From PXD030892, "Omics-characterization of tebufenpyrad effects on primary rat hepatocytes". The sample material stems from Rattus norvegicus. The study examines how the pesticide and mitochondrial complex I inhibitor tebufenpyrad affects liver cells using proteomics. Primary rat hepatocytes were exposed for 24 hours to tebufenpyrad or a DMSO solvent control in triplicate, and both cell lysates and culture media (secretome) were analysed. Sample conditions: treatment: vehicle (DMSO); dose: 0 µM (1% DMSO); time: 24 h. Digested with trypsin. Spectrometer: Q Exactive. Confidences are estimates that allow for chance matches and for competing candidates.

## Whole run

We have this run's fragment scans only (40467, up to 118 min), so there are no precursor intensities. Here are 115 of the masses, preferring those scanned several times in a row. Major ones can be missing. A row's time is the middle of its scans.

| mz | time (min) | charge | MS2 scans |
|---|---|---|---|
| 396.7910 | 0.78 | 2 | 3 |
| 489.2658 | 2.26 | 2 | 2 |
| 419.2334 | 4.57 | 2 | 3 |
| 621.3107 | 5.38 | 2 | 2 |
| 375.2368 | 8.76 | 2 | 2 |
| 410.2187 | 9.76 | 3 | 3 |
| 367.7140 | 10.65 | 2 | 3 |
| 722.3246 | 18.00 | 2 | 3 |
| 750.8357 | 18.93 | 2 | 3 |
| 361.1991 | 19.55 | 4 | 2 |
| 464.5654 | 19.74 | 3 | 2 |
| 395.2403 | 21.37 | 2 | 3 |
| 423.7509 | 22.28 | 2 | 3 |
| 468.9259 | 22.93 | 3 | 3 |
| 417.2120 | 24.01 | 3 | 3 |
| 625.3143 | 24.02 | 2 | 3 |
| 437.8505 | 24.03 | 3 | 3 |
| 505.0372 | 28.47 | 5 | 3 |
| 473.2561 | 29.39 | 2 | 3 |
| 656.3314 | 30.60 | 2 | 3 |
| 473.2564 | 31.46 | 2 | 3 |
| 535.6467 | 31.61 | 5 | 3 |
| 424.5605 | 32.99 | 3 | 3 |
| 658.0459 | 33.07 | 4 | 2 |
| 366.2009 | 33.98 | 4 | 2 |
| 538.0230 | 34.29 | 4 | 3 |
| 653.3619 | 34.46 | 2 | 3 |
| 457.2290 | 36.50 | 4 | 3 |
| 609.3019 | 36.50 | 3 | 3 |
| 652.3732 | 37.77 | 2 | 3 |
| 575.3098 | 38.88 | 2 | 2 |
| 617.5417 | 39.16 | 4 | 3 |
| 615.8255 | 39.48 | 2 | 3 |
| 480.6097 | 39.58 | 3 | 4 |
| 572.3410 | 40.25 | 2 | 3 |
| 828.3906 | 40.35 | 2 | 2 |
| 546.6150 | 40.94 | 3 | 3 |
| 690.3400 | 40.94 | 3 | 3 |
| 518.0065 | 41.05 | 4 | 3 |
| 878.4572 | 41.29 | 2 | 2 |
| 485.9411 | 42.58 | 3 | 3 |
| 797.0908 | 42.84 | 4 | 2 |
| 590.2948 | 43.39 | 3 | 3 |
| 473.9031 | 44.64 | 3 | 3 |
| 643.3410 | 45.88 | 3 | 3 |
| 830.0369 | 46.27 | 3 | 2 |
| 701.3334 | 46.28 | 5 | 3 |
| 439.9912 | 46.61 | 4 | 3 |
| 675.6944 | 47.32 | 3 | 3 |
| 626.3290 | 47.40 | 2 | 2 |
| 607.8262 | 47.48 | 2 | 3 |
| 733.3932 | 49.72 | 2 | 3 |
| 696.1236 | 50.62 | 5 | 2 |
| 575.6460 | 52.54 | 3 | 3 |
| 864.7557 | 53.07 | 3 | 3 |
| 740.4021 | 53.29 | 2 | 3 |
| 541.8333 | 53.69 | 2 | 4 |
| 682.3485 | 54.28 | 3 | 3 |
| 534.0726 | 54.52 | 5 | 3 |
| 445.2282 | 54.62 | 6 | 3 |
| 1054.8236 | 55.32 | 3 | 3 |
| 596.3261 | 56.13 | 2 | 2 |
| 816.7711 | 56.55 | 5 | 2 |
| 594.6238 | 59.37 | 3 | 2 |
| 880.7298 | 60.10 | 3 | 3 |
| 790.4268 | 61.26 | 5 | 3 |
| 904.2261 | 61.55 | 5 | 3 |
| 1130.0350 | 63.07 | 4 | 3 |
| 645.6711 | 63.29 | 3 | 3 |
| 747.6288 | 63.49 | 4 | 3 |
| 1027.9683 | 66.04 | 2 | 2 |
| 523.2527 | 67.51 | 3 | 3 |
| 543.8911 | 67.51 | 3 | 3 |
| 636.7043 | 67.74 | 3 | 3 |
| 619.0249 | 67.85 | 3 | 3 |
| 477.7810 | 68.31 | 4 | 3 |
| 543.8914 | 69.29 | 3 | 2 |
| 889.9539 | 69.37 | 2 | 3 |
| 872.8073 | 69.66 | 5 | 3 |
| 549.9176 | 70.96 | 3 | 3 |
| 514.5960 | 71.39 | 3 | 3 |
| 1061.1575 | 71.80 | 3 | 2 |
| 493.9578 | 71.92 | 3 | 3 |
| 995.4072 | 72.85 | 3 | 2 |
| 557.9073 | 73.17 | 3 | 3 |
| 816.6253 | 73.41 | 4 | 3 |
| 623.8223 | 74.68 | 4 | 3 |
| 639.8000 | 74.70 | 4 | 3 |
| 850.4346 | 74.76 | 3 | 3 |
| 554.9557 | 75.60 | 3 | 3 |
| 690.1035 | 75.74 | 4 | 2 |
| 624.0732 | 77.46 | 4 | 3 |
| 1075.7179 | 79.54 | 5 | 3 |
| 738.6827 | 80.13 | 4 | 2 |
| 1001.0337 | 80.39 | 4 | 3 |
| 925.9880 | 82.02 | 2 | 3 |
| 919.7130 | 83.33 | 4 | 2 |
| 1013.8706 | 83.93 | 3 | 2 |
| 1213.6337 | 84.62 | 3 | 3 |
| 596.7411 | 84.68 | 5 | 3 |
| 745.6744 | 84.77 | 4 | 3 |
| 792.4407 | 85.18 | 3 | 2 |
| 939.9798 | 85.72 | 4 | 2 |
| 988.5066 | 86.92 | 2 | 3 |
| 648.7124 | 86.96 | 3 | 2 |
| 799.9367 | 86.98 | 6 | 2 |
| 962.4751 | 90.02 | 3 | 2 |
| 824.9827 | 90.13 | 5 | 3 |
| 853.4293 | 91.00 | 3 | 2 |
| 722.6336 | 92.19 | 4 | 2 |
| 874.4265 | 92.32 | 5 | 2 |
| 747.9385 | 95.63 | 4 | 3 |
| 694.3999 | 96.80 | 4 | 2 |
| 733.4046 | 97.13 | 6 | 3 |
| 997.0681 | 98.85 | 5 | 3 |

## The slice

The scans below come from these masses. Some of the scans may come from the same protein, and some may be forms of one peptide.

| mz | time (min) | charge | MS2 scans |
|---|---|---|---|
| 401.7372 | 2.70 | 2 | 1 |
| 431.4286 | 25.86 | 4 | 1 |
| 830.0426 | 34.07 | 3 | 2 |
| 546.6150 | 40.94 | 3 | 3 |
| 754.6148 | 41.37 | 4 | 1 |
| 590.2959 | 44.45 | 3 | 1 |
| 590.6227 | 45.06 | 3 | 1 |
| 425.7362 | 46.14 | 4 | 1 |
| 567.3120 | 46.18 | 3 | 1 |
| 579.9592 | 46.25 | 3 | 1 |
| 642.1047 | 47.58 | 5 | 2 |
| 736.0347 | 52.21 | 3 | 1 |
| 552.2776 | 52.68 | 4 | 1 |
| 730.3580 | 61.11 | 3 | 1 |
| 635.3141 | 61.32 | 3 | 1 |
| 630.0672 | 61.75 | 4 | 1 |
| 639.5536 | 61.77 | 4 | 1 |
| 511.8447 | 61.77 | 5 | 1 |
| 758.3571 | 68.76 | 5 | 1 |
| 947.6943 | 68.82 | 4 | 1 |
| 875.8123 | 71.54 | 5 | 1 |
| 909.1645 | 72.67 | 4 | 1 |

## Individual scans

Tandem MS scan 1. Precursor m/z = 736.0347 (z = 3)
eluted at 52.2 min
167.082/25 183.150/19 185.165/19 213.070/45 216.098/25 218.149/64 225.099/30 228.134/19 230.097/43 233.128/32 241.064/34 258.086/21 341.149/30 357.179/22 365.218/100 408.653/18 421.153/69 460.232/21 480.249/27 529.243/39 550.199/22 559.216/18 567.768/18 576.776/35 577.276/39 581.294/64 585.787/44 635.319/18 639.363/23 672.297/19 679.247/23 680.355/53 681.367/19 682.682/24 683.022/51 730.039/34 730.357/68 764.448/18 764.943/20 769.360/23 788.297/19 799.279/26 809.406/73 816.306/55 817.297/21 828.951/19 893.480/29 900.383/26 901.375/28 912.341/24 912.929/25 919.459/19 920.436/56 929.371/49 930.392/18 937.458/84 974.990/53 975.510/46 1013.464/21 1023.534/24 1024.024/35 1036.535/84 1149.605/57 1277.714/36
Rank 1: C[Carbamidomethyl]PYEEHIKLVQEVTDFAK - almost certain
Protein: Albumin (Alb, P02770)
Peak identities: y3+ (365.22); y9+ (1036.54); y8+ (937.46); y7+ (809.41); b3+ (421.15); parent-NH3+++ (730.36); y2+ (218.15); y5+ (581.29); y10+ (1149.61); y8-NH3+ (920.44); b6+ (816.31); y6+ (680.36); y16++ (974.99); b7+ (929.37); b9++ (585.79); a2+ (230.10); b8++ (529.24); b9-NH3++ (577.28); y11+ (1277.71); b9-H2O++ (576.78); parent-H2O+++ (730.04); y15++ (893.48); y4+ (480.25); b15-NH3++ (912.93); y17++ (1023.53); y11++ (639.36); b5+ (679.25); VQE internal (357.18); b4+ (550.20); b2+ (258.09); y8-H2O++ (460.23); y14++ (828.95); VQ internal (228.13); y8-H2O+ (919.46); b10++ (635.32); YEEH internal (559.22); b6++ (408.65)

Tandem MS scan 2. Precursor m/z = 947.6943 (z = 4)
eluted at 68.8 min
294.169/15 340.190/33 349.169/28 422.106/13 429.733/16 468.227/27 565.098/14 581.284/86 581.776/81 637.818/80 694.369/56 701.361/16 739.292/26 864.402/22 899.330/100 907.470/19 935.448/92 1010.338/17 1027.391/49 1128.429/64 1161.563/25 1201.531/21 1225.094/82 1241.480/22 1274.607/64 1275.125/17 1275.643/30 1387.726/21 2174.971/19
Rank 1: RHPYFYAPELLYYAEKYNEVLTQC[Carbamidomethyl]C[Carbamidomethyl]TESDK - highly likely
Protein: Albumin (Alb, P02770)
Peak identities: y7+ (899.33); b7+ (935.45); b9++ (581.28); b10++ (637.82); b10+ (1274.61); y9+ (1128.43); b11++ (694.37); y8+ (1027.39); PEL internal (340.19); y3+ (349.17); b7++ (468.23); y6+ (739.29); b9+ (1161.56); b6+ (864.40); b11+ (1387.73); y8-NH3+ (1010.34); b5+ (701.36); b2+ (294.17)

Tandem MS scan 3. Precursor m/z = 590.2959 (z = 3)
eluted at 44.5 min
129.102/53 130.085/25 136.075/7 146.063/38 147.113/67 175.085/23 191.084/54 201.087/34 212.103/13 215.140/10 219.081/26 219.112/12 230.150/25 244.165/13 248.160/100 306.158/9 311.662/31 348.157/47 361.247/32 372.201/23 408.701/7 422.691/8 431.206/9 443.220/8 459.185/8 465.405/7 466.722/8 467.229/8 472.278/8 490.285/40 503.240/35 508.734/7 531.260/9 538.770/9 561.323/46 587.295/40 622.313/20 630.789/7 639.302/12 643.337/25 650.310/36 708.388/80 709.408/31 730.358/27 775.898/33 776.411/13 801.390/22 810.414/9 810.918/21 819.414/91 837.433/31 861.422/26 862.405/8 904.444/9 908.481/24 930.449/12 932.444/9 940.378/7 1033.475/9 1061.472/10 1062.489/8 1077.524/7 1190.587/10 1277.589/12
Rank 1: MSQRFPNAEFAEITK - almost certain
Protein: Albumin (Alb, P02770)
Peak identities: y2+ (248.16); y14++ (819.41); y6+ (708.39); y1+ (147.11); a2+ (191.08); y1-H2O+ (129.10); AEF internal (348.16); y5+ (561.32); y4+ (490.29); b5+ (650.31); b4+ (503.24); AE internal (201.09); y13++ (775.90); y3+ (361.25); y7+ (837.43); b2+ (219.08); y1-NH3+ (130.09); y2-H2O+ (230.15); y8+ (908.48); SQR internal (372.20); y14-NH3++ (810.92); a5+ (622.31); PN internal (212.10); FA internal (219.11); b9+ (1061.47); IT internal (215.14); b7++ (431.21); a8+ (904.44); b8+ (932.44); y14-H2O++ (810.41); y4-H2O+ (472.28); b8++ (466.72); b7-NH3++ (422.69)

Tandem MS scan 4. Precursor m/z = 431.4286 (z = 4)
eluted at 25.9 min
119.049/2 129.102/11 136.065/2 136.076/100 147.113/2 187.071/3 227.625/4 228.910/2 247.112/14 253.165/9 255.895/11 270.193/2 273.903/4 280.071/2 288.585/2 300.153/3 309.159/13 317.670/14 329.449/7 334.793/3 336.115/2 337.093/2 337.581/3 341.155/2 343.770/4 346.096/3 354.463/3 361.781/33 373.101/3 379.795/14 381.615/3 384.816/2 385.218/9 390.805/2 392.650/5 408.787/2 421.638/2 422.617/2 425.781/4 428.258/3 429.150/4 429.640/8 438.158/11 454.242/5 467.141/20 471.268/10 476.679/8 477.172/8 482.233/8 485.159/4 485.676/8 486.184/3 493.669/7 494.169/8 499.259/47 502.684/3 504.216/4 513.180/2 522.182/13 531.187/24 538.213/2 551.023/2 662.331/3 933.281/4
Rank 1: LRDNYGELADC[Carbamidomethyl]C[Carbamidomethyl]AK and a calcium ion in place of two protons (+37.947 Da), position not fixed by the fragments - highly likely
Protein: Albumin (Alb, P02770)
Peak identities: imm(Y) (136.08); b4+ (499.26); y9++ (531.19); y9-H2O++ (522.18); y7++ (438.16); y1-H2O+ (129.10); a4+ (471.27); b3+ (385.22); b2-NH3+ (253.17); y7-NH3++ (429.64); y8-NH3++ (494.17); b4-NH3+ (482.23); y8-H2O++ (493.67); y7-H2O++ (429.15); y8++ (502.68); y5-NH3++ (337.58); GE internal (187.07); y6++ (381.62); y5++ (346.10); b5+ (662.33); y6-NH3++ (373.10); y1+ (147.11); b2+ (270.19); y5-H2O++ (337.09); y4+ (538.21)

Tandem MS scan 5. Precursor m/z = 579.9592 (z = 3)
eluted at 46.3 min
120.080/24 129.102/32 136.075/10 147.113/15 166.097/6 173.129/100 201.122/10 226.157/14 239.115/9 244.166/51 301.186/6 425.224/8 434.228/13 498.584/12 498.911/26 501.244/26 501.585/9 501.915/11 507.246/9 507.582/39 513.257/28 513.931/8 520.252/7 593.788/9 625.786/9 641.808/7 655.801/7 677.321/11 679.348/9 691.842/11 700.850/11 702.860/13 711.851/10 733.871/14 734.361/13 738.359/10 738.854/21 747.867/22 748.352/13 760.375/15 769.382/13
Rank 1: SIHTLFGDKLC[Carbamidomethyl]AIPK plus a calcium ion in place of two protons (+37.947 Da), site not determined - highly likely
Protein: Albumin (Alb, P02770)
Peak identities: a2+ (173.13); y2+ (244.17); y1-H2O+ (129.10); y13+++ (513.26); imm(F) (120.08); b13++ (747.87); b13-H2O++ (738.85); y1+ (147.11); y13-H2O++ (760.38); y2-H2O+ (226.16); y13++ (769.38); y12++ (700.85); y12-H2O++ (691.84); b2+ (201.12); y10++ (593.79); HT internal (239.12); y11-NH3++ (641.81); y9++ (520.25); b11++ (655.80)

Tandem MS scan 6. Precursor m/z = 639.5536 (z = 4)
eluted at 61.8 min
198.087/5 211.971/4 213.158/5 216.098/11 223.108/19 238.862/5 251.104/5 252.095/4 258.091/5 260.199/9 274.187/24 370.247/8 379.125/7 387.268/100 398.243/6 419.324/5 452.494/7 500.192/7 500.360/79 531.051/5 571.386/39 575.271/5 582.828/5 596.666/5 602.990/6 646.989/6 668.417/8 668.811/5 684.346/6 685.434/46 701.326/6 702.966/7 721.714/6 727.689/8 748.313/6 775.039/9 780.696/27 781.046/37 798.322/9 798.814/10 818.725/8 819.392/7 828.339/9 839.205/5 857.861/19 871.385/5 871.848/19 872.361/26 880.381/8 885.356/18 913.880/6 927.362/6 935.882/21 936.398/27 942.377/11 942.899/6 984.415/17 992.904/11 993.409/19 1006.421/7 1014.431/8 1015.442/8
Rank 1: TNC[Carbamidomethyl]ELYEKLGEYGFQNAILVR with a calcium ion in place of two protons (+37.947 Da); the site is not settled - about even
Protein: a variant or close relative of Albumin (Alb, P02770), if the peptide is right
Peak identities: y3+ (387.27); y4+ (500.36); y6+ (685.43); y5+ (571.39); y19+++ (780.70); y2+ (274.19); b15++ (935.88); b16++ 13C (993.41); b14++ (871.85); b16++ (992.90); b2+ (216.10); b13++ (798.32); y20+++ (818.73); y3-NH3+ (370.25); y6-NH3+ (668.42); b15-NH3++ (927.36); LV internal (213.16); b2-H2O+ (198.09)

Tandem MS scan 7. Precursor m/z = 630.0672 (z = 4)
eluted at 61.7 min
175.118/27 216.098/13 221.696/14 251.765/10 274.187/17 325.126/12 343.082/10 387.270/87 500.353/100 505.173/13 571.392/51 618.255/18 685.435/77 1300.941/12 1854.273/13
Rank 1: TNC[Carbamidomethyl]ELYEKLGEYGFQNAILVR - highly likely
Protein: a variant or close relative of Albumin (Alb, P02770)
Peak identities: y4+ (500.35); y3+ (387.27); y6+ (685.44); y5+ (571.39); y1+ (175.12); b5+ (618.26); y2+ (274.19); b2+ (216.10); b4+ (505.17)

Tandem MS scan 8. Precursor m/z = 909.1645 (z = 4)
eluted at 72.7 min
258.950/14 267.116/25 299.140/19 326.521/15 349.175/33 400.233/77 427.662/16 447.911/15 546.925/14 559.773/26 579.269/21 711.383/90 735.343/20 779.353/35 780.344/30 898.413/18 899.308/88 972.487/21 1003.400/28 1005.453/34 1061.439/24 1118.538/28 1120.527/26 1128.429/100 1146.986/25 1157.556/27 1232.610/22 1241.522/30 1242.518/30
Rank 1: HPYFYAPELLYYAEKYNEVLTQC[Carbamidomethyl]C[Carbamidomethyl]TESDK with an M+2 precursor - about even; else HPYFYAPELLYYAEKYN[Deamidated]EVLTQC[Carbamidomethyl]C[Carbamidomethyl]TESDK with an M+1 precursor - less likely
Protein: Albumin (Alb, P02770)
Peak identities (first sequence): y9+ (1128.43); b6+ (779.35); b8+ (1005.45); y3+ (349.18); y10+ 13C (1242.52); y10+ (1241.52); b9+ (1118.54); b9++ (559.77); y5+ (579.27)

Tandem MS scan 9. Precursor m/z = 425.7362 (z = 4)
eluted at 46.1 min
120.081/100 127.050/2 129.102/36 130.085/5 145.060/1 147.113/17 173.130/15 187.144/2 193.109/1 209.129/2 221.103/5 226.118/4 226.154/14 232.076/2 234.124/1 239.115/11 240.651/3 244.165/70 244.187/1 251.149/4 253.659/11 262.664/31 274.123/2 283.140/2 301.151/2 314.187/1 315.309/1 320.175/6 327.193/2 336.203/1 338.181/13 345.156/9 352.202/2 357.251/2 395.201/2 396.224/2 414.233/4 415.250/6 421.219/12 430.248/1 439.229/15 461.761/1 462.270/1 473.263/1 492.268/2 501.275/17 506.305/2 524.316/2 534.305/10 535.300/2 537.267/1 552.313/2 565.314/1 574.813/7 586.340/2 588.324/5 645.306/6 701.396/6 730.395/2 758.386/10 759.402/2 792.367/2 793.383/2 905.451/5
Relative to scan 5, this peptide measures about 37.94 Da lighter. Shared peaks include scan 5's y1+ and y2+. Shifted by that mass, divided by the ion's charge: that scan's y9++ to 501.28, y10++ to 574.81.
Rank 1: SIHTLFGDKLC[Carbamidomethyl]AIPK - almost certain
Protein: Albumin (Alb, P02770)
Peak identities: imm(F) (120.08); y2+ (244.17); y1-H2O+ (129.10); y9++ (501.28); y1+ (147.11); b4+ (439.23); a2+ (173.13); y2-H2O+ (226.15); b3+ (338.18); b4-H2O+ (421.22); HT internal (239.12); b5-H2O+ (534.31); LC[Carbamidomethyl]A internal (345.16); y10++ (574.81); y6+ (701.40); y7++ (415.25); b3-H2O+ (320.18); y1-NH3+ (130.09); y5+ (588.32); HT-H2O internal (221.10); IH internal (251.15); GDKL internal (414.23); C[Carbamidomethyl]A internal (232.08); a5+ (524.32); b5+ (552.31); y3+ (357.25); LC[Carbamidomethyl] internal (274.12); GDK internal (301.15); y9-H2O++ (492.27)

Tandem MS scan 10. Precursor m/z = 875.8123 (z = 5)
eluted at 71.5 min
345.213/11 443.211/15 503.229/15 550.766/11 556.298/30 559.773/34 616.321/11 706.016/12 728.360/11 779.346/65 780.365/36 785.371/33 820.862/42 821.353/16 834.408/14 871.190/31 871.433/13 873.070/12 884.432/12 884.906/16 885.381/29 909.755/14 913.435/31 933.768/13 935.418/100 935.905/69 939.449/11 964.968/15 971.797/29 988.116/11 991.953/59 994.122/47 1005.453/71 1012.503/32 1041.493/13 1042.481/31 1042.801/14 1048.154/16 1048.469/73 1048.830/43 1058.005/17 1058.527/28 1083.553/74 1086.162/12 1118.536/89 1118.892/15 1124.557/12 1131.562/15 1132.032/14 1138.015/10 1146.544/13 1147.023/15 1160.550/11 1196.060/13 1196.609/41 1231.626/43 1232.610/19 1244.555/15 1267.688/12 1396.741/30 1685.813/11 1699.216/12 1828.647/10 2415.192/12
Rank 1: HPYFYAPELLYYAEKYNEVLTQC[Carbamidomethyl]C[Carbamidomethyl]TESDKAAC[Carbamidomethyl]LTPK with an M+2 precursor - highly likely
Protein: Albumin (Alb, P02770)
Peak identities: y16++ (935.42); b9+ (1118.54); b8+ (1005.45); b6+ (779.35); y17++ (991.95); b10+ (1231.63); y14++ (820.86); b9++ (559.77); y26+++ (1048.15); y15++ (884.91); b8++ (503.23); y21++ (1244.56); b18++ (1146.54); b19++ (1196.06); y18++ (1041.49); y24+++ (939.45); y3+ (345.21); b10++ (616.32); b9-H2O++ (550.77); b18-NH3++ (1138.02)

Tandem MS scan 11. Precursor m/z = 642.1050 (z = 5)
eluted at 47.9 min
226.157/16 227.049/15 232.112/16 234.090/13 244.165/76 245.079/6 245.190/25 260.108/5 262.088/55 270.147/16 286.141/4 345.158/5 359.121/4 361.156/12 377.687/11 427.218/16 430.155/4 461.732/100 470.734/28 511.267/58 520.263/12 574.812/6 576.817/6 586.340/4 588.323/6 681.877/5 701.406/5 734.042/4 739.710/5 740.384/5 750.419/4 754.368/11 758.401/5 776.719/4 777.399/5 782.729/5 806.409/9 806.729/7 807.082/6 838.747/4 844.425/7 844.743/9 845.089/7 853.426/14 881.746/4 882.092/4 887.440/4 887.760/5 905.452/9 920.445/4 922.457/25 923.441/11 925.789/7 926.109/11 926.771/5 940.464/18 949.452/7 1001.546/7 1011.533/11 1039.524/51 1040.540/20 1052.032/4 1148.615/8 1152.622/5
Against scan 9, the neutral mass is about 1506.57 Da heavier. The peaks in common include scan 9's y2+, y5+, y6+ and y10++.
Rank 1: TC[Carbamidomethyl]VADENAENC[Carbamidomethyl]DKSIHTLFGDKLC[Carbamidomethyl]AIPK - almost certain
Protein: Albumin (Alb, P02770)
Peak identities: y2+ (244.17); b2+ (262.09); y2-H2O+ (226.16); a2+ (234.09); b3+ (361.16); y21+++ (806.41); y10+ (1148.62); y24+++ (925.79); y25+++ (949.45); y9+ (1001.55); y22+++ (844.43); y5+ (588.32); y10++ (574.81); y12++ (681.88); y20+++ (782.73); y6+ (701.41); y19+++ (739.71); y23+++ (887.44); y13++ (750.42); y18++ (1052.03); VAD internal (286.14); DEN internal (359.12)

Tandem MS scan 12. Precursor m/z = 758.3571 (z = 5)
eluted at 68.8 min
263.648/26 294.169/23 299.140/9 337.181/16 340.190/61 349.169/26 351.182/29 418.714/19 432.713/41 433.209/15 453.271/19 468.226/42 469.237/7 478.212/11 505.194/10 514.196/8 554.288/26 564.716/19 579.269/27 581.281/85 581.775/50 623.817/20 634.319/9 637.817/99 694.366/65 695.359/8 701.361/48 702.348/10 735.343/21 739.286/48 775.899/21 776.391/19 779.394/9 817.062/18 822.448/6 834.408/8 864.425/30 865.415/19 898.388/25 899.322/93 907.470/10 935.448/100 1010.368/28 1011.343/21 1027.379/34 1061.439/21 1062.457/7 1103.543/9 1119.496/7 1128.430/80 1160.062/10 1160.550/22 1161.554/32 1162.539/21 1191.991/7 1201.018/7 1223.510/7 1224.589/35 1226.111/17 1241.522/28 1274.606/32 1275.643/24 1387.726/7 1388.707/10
Same neutral mass as scan 2, at another charge and at about the same time. The peaks in common include scan 2's b10++, b11+, b11++, y3+, y6+, y7+, y8+ and y9+.
Rank 1: RHPYFYAPELLYYAEKYNEVLTQC[Carbamidomethyl]C[Carbamidomethyl]TESDK - almost certain
Protein: Albumin (Alb, P02770)
Peak identities: b7+ (935.45); b10++ (637.82); y7+ (899.32); b9++ (581.28); y9+ (1128.43); b11++ (694.37); PEL internal (340.19); b5+ (701.36); y6+ (739.29); b7++ (468.23); b6++ (432.71); b19++ (1224.59); y8+ (1027.38); b9+ (1161.55); b6+ (864.43); b5++ (351.18); y10+ (1241.52); y8-NH3+ (1010.37); y5+ (579.27); y3+ (349.17); b4+ (554.29); b2+ (294.17); b12++ (775.90); y9++ (564.72); PELL internal (453.27); y4+ (478.21); y8-H2O++ (505.19); b18++ (1160.06); y8++ (514.20); b11+ (1387.73); y18++ (1119.50); y19-H2O++ (1191.99); y10-H2O+ (1223.51); y19++ (1201.02)

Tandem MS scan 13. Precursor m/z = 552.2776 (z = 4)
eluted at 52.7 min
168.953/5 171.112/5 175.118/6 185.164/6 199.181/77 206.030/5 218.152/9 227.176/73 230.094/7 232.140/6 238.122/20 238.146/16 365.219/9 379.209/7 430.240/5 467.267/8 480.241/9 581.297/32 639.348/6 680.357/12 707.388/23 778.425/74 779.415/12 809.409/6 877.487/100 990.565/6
Same neutral mass as scan 1, in a different charge state and at about the same time. Recurring here: scan 1's y2+, y3+, y4+, y5+, y6+, y7+ and y11++.
Rank 1: C[Carbamidomethyl]PYEEHIKLVQEVTDFAK - highly likely
Protein: Albumin (Alb, P02770)
Peak identities: y5+ (581.30); y6+ (680.36); y4+ (480.24); y2+ (218.15); y3+ (365.22); a2+ (230.09); y7+ (809.41); y11++ (639.35)

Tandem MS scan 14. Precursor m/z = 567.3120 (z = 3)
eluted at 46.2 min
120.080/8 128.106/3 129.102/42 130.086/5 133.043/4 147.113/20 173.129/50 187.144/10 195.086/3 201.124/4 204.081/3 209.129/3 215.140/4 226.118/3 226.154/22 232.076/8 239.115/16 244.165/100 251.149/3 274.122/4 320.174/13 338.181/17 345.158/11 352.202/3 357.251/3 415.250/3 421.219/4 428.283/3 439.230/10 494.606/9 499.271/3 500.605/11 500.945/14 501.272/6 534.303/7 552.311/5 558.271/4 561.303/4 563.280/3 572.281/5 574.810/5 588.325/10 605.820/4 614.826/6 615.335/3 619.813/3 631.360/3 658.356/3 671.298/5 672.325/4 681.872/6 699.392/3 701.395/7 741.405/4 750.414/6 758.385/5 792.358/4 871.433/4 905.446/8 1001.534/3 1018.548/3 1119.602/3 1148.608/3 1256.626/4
The same neutral mass as scan 9, in a different charge state and at about the same time. The peaks in common include that scan's y1+, y2+, y3+, y5+, y6+, y7++, y9++ and y10++.
Rank 1: SIHTLFGDKLC[Carbamidomethyl]AIPK - almost certain
Protein: Albumin (Alb, P02770)
Peak identities: y2+ (244.17); a2+ (173.13); y1-H2O+ (129.10); y2-H2O+ (226.15); y1+ (147.11); b3+ (338.18); HT internal (239.12); y13+++ 13C (500.95); b3-H2O+ (320.17); y13+++ (500.61); LC[Carbamidomethyl]A internal (345.16); b4+ (439.23); TL-CO internal (187.14); y5+ (588.33); C[Carbamidomethyl]A internal (232.08); imm(F) (120.08); y6+ (701.40); b5-H2O+ (534.30); y12++ (681.87); y13++ (750.41); y9++ (501.27); y1-NH3+ (130.09); y10++ (574.81); b5+ (552.31); b4-H2O+ (421.22); b8+ (871.43); LC[Carbamidomethyl] internal (274.12); y13-H2O++ (741.41); parent-H2O+++ (561.30); imm(C(cam)) (133.04); TL internal (215.14); b2+ (201.12); b6+ (699.39); y7++ (415.25); y3+ (357.25); y4+ (428.28); y10+ (1148.61); C[Carbamidomethyl]A-CO internal (204.08); y9+ (1001.53); IH internal (251.15); y11++ (631.36)

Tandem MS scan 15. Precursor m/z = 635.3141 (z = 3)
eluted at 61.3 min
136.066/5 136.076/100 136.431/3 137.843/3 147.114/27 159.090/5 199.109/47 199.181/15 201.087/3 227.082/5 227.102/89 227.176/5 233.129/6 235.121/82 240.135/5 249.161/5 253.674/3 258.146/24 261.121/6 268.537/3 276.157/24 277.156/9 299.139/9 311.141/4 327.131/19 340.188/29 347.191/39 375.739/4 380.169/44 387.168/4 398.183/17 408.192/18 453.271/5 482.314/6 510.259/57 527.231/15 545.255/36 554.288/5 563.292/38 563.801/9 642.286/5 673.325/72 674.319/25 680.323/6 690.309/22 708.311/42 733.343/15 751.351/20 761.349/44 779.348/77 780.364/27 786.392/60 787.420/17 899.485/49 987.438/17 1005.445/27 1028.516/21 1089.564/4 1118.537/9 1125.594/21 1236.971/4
Rank 1: HPYFYAPELLYYAEK - almost certain
Protein: Albumin (Alb, P02770)
Peak identities: imm(Y) (136.08); PE internal (227.10); b2+ (235.12); b6+ (779.35); y5+ (673.33); y6+ (786.39); y4+ (510.26); y7+ (899.49); PE-CO internal (199.11); b6-H2O+ (761.35); b3-H2O+ (380.17); b5+ (708.31); y3+ (347.19); y9++ (563.29); b4+ (545.26); PEL internal (340.19); y1+ (147.11); b8+ (1005.45); y2+ (276.16); y2-H2O+ (258.15); b5-H2O+ (690.31); y8+ (1028.52); y9+ (1125.59); PYF internal (408.19); b8-H2O+ (987.44); b3+ (398.18); b4-H2O+ (527.23); LL-CO internal (199.18); LY internal (277.16); b9+ (1118.54); a5+ (680.32); PELL internal (453.27); y9-H2O++ (554.29); LY-CO internal (249.16); LL internal (227.18); YF internal (311.14); AE internal (201.09)

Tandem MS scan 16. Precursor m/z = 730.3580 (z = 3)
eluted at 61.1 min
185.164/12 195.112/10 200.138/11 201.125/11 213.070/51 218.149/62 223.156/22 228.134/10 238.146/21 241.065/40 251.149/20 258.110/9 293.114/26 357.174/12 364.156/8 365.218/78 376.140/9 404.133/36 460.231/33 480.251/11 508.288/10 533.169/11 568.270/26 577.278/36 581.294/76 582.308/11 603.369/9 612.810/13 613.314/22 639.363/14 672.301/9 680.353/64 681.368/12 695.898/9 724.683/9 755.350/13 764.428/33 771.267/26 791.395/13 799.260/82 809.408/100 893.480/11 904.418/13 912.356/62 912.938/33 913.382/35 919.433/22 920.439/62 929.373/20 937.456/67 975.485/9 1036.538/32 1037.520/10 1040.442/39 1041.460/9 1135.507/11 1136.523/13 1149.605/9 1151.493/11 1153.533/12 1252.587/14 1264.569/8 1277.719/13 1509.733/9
Compared with scan 13, the neutral mass is about 17.03 Da lighter. The peaks in common include scan 13's y2+, y3+, y4+, y5+, y6+, y7+ and y11++.
Rank 1: C[Pyro-carbamidomethyl]PYEEHIKLVQEVTDFAK - more likely than not
Protein: Albumin (Alb, P02770), if the peptide is right
Peak identities: y7+ (809.41); b6+ (799.26); y3+ (365.22); y5+ (581.29); y8+ (937.46); y6+ (680.35); y8-NH3+ (920.44); y2+ (218.15); b7+ (912.36); a2+ (213.07); b2+ (241.07); b8+ (1040.44); b3+ (404.13); b9++ (577.28); y8-H2O++ (460.23); y13++ (764.43); b15++ (912.94); y9+ (1036.54); b9-H2O++ (568.27); YE internal (293.11); HI-CO internal (223.16); HI internal (251.15); b10+ (1252.59); y11++ (639.36); b12++ (755.35); b9-NH3+ (1136.52); y7-H2O+ (791.40); b15-NH3++ (904.42); y11+ (1277.72); b9+ (1153.53); VQE internal (357.17); y2-NH3+ (201.13); b4+ (533.17); y2-H2O+ (200.14); b9-H2O+ (1135.51); y15++ (893.48); y4+ (480.25); EHIK internal (508.29); VQ internal (228.13); y10+ (1149.61); y12++ (695.90); QE internal (258.11); b12+ (1509.73); parent-NH3+++ (724.68); a3+ (376.14)

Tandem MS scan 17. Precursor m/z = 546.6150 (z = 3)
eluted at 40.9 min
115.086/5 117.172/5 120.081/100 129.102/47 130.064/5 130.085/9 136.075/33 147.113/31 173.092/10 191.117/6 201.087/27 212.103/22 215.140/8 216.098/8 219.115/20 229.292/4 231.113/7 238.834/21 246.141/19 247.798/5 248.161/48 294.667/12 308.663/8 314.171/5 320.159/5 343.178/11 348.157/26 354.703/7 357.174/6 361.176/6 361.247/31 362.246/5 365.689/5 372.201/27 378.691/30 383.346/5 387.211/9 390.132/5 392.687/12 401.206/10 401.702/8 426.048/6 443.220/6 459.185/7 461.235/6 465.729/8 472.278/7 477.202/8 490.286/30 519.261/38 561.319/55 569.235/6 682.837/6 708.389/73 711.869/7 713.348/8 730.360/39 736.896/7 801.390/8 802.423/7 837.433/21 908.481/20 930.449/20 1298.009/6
Compared with scan 3, this peptide measures about 131.04 Da lighter. Recurring here: that scan's y1+, y2+, y3+, y4+, y5+, y6+, y7+ and y8+. Shifted by that mass, divided by the ion's charge: that scan's b4+ to 372.20 (b3+ here), b5+ to 519.26 (b4+ here), b7++ to 365.69 (b6++ here), b8+ to 801.39 (b7+ here), b8++ to 401.21 (b7++ here).
Rank 1: SQRFPNAEFAEITK - almost certain
Protein: Albumin (Alb, P02770)
Peak identities: imm(F) (120.08); y6+ (708.39); y5+ (561.32); y2+ (248.16); y1-H2O+ (129.10); b6+ (730.36); b4+ (519.26); y1+ (147.11); y3+ (361.25); y4+ (490.29); AE internal (201.09); b3+ (372.20); AEF internal (348.16); PN internal (212.10); y7+ (837.43); b8+ (930.45); y8+ (908.48); FA internal (219.12); b7-NH3++ (392.69); b7++ (401.21); AE-CO internal (173.09); y1-NH3+ (130.09); b5++ (308.66); IT internal (215.14); b2+ (216.10); b6-NH3+ (713.35); b7+ (801.39); b8++ (465.73); y12++ (711.87); y4-H2O+ (472.28); y6++ (354.70); b6-NH3++ (357.17); FA-CO internal (191.12); b6++ (365.69); AEI internal (314.17)

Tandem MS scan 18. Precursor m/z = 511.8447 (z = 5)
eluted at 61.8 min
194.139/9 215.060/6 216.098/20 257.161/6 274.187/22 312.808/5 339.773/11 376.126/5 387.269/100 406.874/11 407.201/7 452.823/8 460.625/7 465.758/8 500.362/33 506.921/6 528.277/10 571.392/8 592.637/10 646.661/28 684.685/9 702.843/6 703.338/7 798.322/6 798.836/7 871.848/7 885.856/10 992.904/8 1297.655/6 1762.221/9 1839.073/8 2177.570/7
Compared with scan 7, the neutral mass is about 37.95 Da heavier. Recurring here: that scan's b2+, y2+, y3+, y4+ and y5+.
Rank 1: TNC[Carbamidomethyl]ELYEKLGEYGFQNAILVR and a calcium ion in place of two protons (+37.947 Da), position not fixed by the fragments - highly likely
Protein: a variant or close relative of Albumin (Alb, P02770)
Peak identities: y3+ (387.27); y4+ (500.36); y16+++ (646.66); y2+ (274.19); b2+ (216.10); y3++ (194.14); y5+ (571.39); b16++ (992.90); b14++ (871.85); y2-NH3+ (257.16); y12++ (702.84); b13++ (798.32); b3+ (376.13)

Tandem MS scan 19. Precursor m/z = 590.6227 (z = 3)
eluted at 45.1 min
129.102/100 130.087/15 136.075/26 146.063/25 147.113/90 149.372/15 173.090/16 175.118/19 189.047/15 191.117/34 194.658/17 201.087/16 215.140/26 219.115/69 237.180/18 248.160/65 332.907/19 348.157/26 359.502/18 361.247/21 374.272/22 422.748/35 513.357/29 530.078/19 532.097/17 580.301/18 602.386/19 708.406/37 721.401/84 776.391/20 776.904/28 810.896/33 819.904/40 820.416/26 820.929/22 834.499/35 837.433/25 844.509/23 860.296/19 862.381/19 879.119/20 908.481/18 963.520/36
Against scan 3, the neutral mass is about 0.98 Da heavier. The peaks in common include that scan's y1+, y2+, y3+, y7+ and y8+. Moved by the same mass, divided by the ion's charge: that scan's y13++ to 776.39, y14++ to 819.90.
Rank 1: MSQRFPN[Deamidated]AEFAEITK - more likely than not; else MSQ[Deamidated]RFPNAEFAEITK - less likely
Protein: Albumin (Alb, P02770)
Peak identities (first sequence): y1-H2O+ (129.10); y1+ (147.11); y2+ (248.16); y14++ (819.90); y6+ (708.41); y14-H2O++ (810.90); y7-NH3+ (820.42); AEF internal (348.16); y7+ (837.43); y3+ (361.25); y13++ (776.39); b7+ (862.38); y8+ (908.48); y1-NH3+ (130.09)

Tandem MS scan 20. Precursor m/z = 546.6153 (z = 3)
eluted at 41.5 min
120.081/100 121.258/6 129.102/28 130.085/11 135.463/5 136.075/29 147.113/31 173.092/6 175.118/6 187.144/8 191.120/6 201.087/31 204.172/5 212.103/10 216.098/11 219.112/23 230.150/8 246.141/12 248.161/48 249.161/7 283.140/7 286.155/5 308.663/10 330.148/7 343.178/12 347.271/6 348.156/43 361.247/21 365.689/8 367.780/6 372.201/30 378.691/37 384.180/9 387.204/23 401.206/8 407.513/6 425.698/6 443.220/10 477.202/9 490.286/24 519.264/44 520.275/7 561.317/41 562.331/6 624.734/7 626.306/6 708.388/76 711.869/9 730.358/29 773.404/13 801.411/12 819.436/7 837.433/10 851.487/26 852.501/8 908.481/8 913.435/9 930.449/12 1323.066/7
The same precursor as scan 17. Shared peaks include that scan's y2+, y3+, y4+, y5+, y6+, y7+, y8+ and y12++.
Rank 1: SQRFPNAEFAEITK - almost certain
Protein: Albumin (Alb, P02770)
Peak identities: imm(F) (120.08); y6+ (708.39); y2+ (248.16); b4+ (519.26); AEF internal (348.16); y5+ (561.32); AE internal (201.09); y1+ (147.11); b3+ (372.20); b6+ (730.36); y1-H2O+ (129.10); y4+ (490.29); FA internal (219.11); y3+ (361.25); a7+ (773.40); b7+ (801.41); b8+ (930.45); b2+ (216.10); y1-NH3+ (130.09); y7+ (837.43); PN internal (212.10); b5++ (308.66); EFAE internal (477.20); y12++ (711.87); y2-H2O+ (230.15); b7++ (401.21); y8+ (908.48); b6++ (365.69); y7-H2O+ (819.44); AEF-H2O internal (330.15); PNA internal (283.14); AE-CO internal (173.09); FA-CO internal (191.12)

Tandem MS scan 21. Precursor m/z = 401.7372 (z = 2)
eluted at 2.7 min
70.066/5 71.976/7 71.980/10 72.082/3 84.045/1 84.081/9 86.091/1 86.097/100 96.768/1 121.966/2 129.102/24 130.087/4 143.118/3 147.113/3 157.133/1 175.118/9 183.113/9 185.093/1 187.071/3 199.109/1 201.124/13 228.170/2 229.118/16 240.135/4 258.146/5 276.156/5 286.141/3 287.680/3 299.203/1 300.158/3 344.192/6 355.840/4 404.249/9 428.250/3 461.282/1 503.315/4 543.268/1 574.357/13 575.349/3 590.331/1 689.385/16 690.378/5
Rank 1: LDAVKEK - almost certain
Protein: Albumin (Alb, P02770)
Peak identities: imm(L/I) (86.10); y1-H2O+ (129.10); y6+ (689.39); b2+ (229.12); y5+ (574.36); a2+ (201.12); imm(K-NH3) (84.08); y3+ (404.25); y2+ (276.16); y2-H2O+ (258.15); y4+ (503.32); y1-NH3+ (130.09); y5++ (287.68); AVKE internal (428.25); imm(V) (72.08); y1+ (147.11); b3+ (300.16); DAV internal (286.14); DA internal (187.07); VK internal (228.17); imm(E-H2O) (84.05)

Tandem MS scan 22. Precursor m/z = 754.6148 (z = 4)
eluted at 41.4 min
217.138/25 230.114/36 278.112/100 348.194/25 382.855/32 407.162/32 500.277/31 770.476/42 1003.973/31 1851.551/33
Rank 1: YNEVLTQC[Carbamidomethyl]C[Carbamidomethyl]TESDKAAC[Carbamidomethyl]LTPKLDAVK with an M+1 precursor - about even
Protein: Albumin (Alb, P02770), if the peptide is right
Peak identities: b2+ (278.11); y7+ (770.48); TQ internal (230.11); b3+ (407.16)

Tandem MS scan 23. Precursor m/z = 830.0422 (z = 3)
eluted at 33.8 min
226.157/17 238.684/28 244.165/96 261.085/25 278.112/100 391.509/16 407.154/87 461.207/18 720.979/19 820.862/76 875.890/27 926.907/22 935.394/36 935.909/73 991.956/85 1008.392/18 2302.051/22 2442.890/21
Rank 1: YNEVLTQC[Carbamidomethyl]C[Carbamidomethyl]TESDKAAC[Carbamidomethyl]LTPK - highly likely
Protein: Albumin (Alb, P02770)
Peak identities: b2+ (278.11); y2+ (244.17); b3+ (407.15); y17++ (991.96); y14++ (820.86); b16++ (935.91); y16++ (935.39); y15-H2O++ (875.89); b2-NH3+ (261.09); b16-H2O++ (926.91)

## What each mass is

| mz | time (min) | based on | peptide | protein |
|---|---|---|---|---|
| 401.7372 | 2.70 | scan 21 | LDAVKEK | Alb |
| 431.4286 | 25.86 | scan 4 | LRDNYGELADC[Carbamidomethyl]C[Carbamidomethyl]AK with a calcium ion in place of two protons (+37.947 Da); the site is not settled | Alb |
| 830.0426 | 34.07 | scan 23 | YNEVLTQC[Carbamidomethyl]C[Carbamidomethyl]TESDKAAC[Carbamidomethyl]LTPK | Alb |
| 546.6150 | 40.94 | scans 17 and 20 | SQRFPNAEFAEITK | Alb |
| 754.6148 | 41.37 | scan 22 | YNEVLTQC[Carbamidomethyl]C[Carbamidomethyl]TESDKAAC[Carbamidomethyl]LTPKLDAVK with an M+1 precursor (uncertain) | Alb, if the peptide is right |
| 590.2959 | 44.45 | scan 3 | MSQRFPNAEFAEITK | Alb |
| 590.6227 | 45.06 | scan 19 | MSQRFPN[Deamidated]AEFAEITK (site uncertain) | Alb |
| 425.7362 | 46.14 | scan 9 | SIHTLFGDKLC[Carbamidomethyl]AIPK | Alb |
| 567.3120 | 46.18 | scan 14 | SIHTLFGDKLC[Carbamidomethyl]AIPK | Alb |
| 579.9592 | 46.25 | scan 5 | SIHTLFGDKLC[Carbamidomethyl]AIPK plus a calcium ion in place of two protons (+37.947 Da), site not determined | Alb |
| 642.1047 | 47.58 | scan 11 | TC[Carbamidomethyl]VADENAENC[Carbamidomethyl]DKSIHTLFGDKLC[Carbamidomethyl]AIPK | Alb |
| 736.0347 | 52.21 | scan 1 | C[Carbamidomethyl]PYEEHIKLVQEVTDFAK | Alb |
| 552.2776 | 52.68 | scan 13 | C[Carbamidomethyl]PYEEHIKLVQEVTDFAK | Alb |
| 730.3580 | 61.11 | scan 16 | C[Pyro-carbamidomethyl]PYEEHIKLVQEVTDFAK (uncertain) | Alb, if the peptide is right |
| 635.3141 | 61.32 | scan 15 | HPYFYAPELLYYAEK | Alb |
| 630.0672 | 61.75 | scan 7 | TNC[Carbamidomethyl]ELYEKLGEYGFQNAILVR | a variant or close relative of Alb |
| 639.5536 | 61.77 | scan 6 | TNC[Carbamidomethyl]ELYEKLGEYGFQNAILVR and a calcium ion in place of two protons (+37.947 Da), position not fixed by the fragments (only a guess) | a variant or close relative of Alb, if the peptide is right |
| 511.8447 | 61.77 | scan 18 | TNC[Carbamidomethyl]ELYEKLGEYGFQNAILVR with a calcium ion in place of two protons (+37.947 Da); the site is not settled | a variant or close relative of Alb |
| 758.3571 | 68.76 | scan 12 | RHPYFYAPELLYYAEKYNEVLTQC[Carbamidomethyl]C[Carbamidomethyl]TESDK | Alb |
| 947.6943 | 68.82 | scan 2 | RHPYFYAPELLYYAEKYNEVLTQC[Carbamidomethyl]C[Carbamidomethyl]TESDK | Alb |
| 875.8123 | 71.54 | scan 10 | HPYFYAPELLYYAEKYNEVLTQC[Carbamidomethyl]C[Carbamidomethyl]TESDKAAC[Carbamidomethyl]LTPK with an M+2 precursor | Alb |
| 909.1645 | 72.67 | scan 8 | HPYFYAPELLYYAEKYNEVLTQC[Carbamidomethyl]C[Carbamidomethyl]TESDK with an M+2 precursor (uncertain) | Alb |

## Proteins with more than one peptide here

- Scans 1, 2, 3, 4, 5, 7, 8, 9, 10, 11, 12, 13, 14, 15, 17, 18, 19, 20, 21 and 23: 13 peptides of Albumin (Alb, P02770) or of its close relatives. Scans 6, 16 and 22 may belong here too.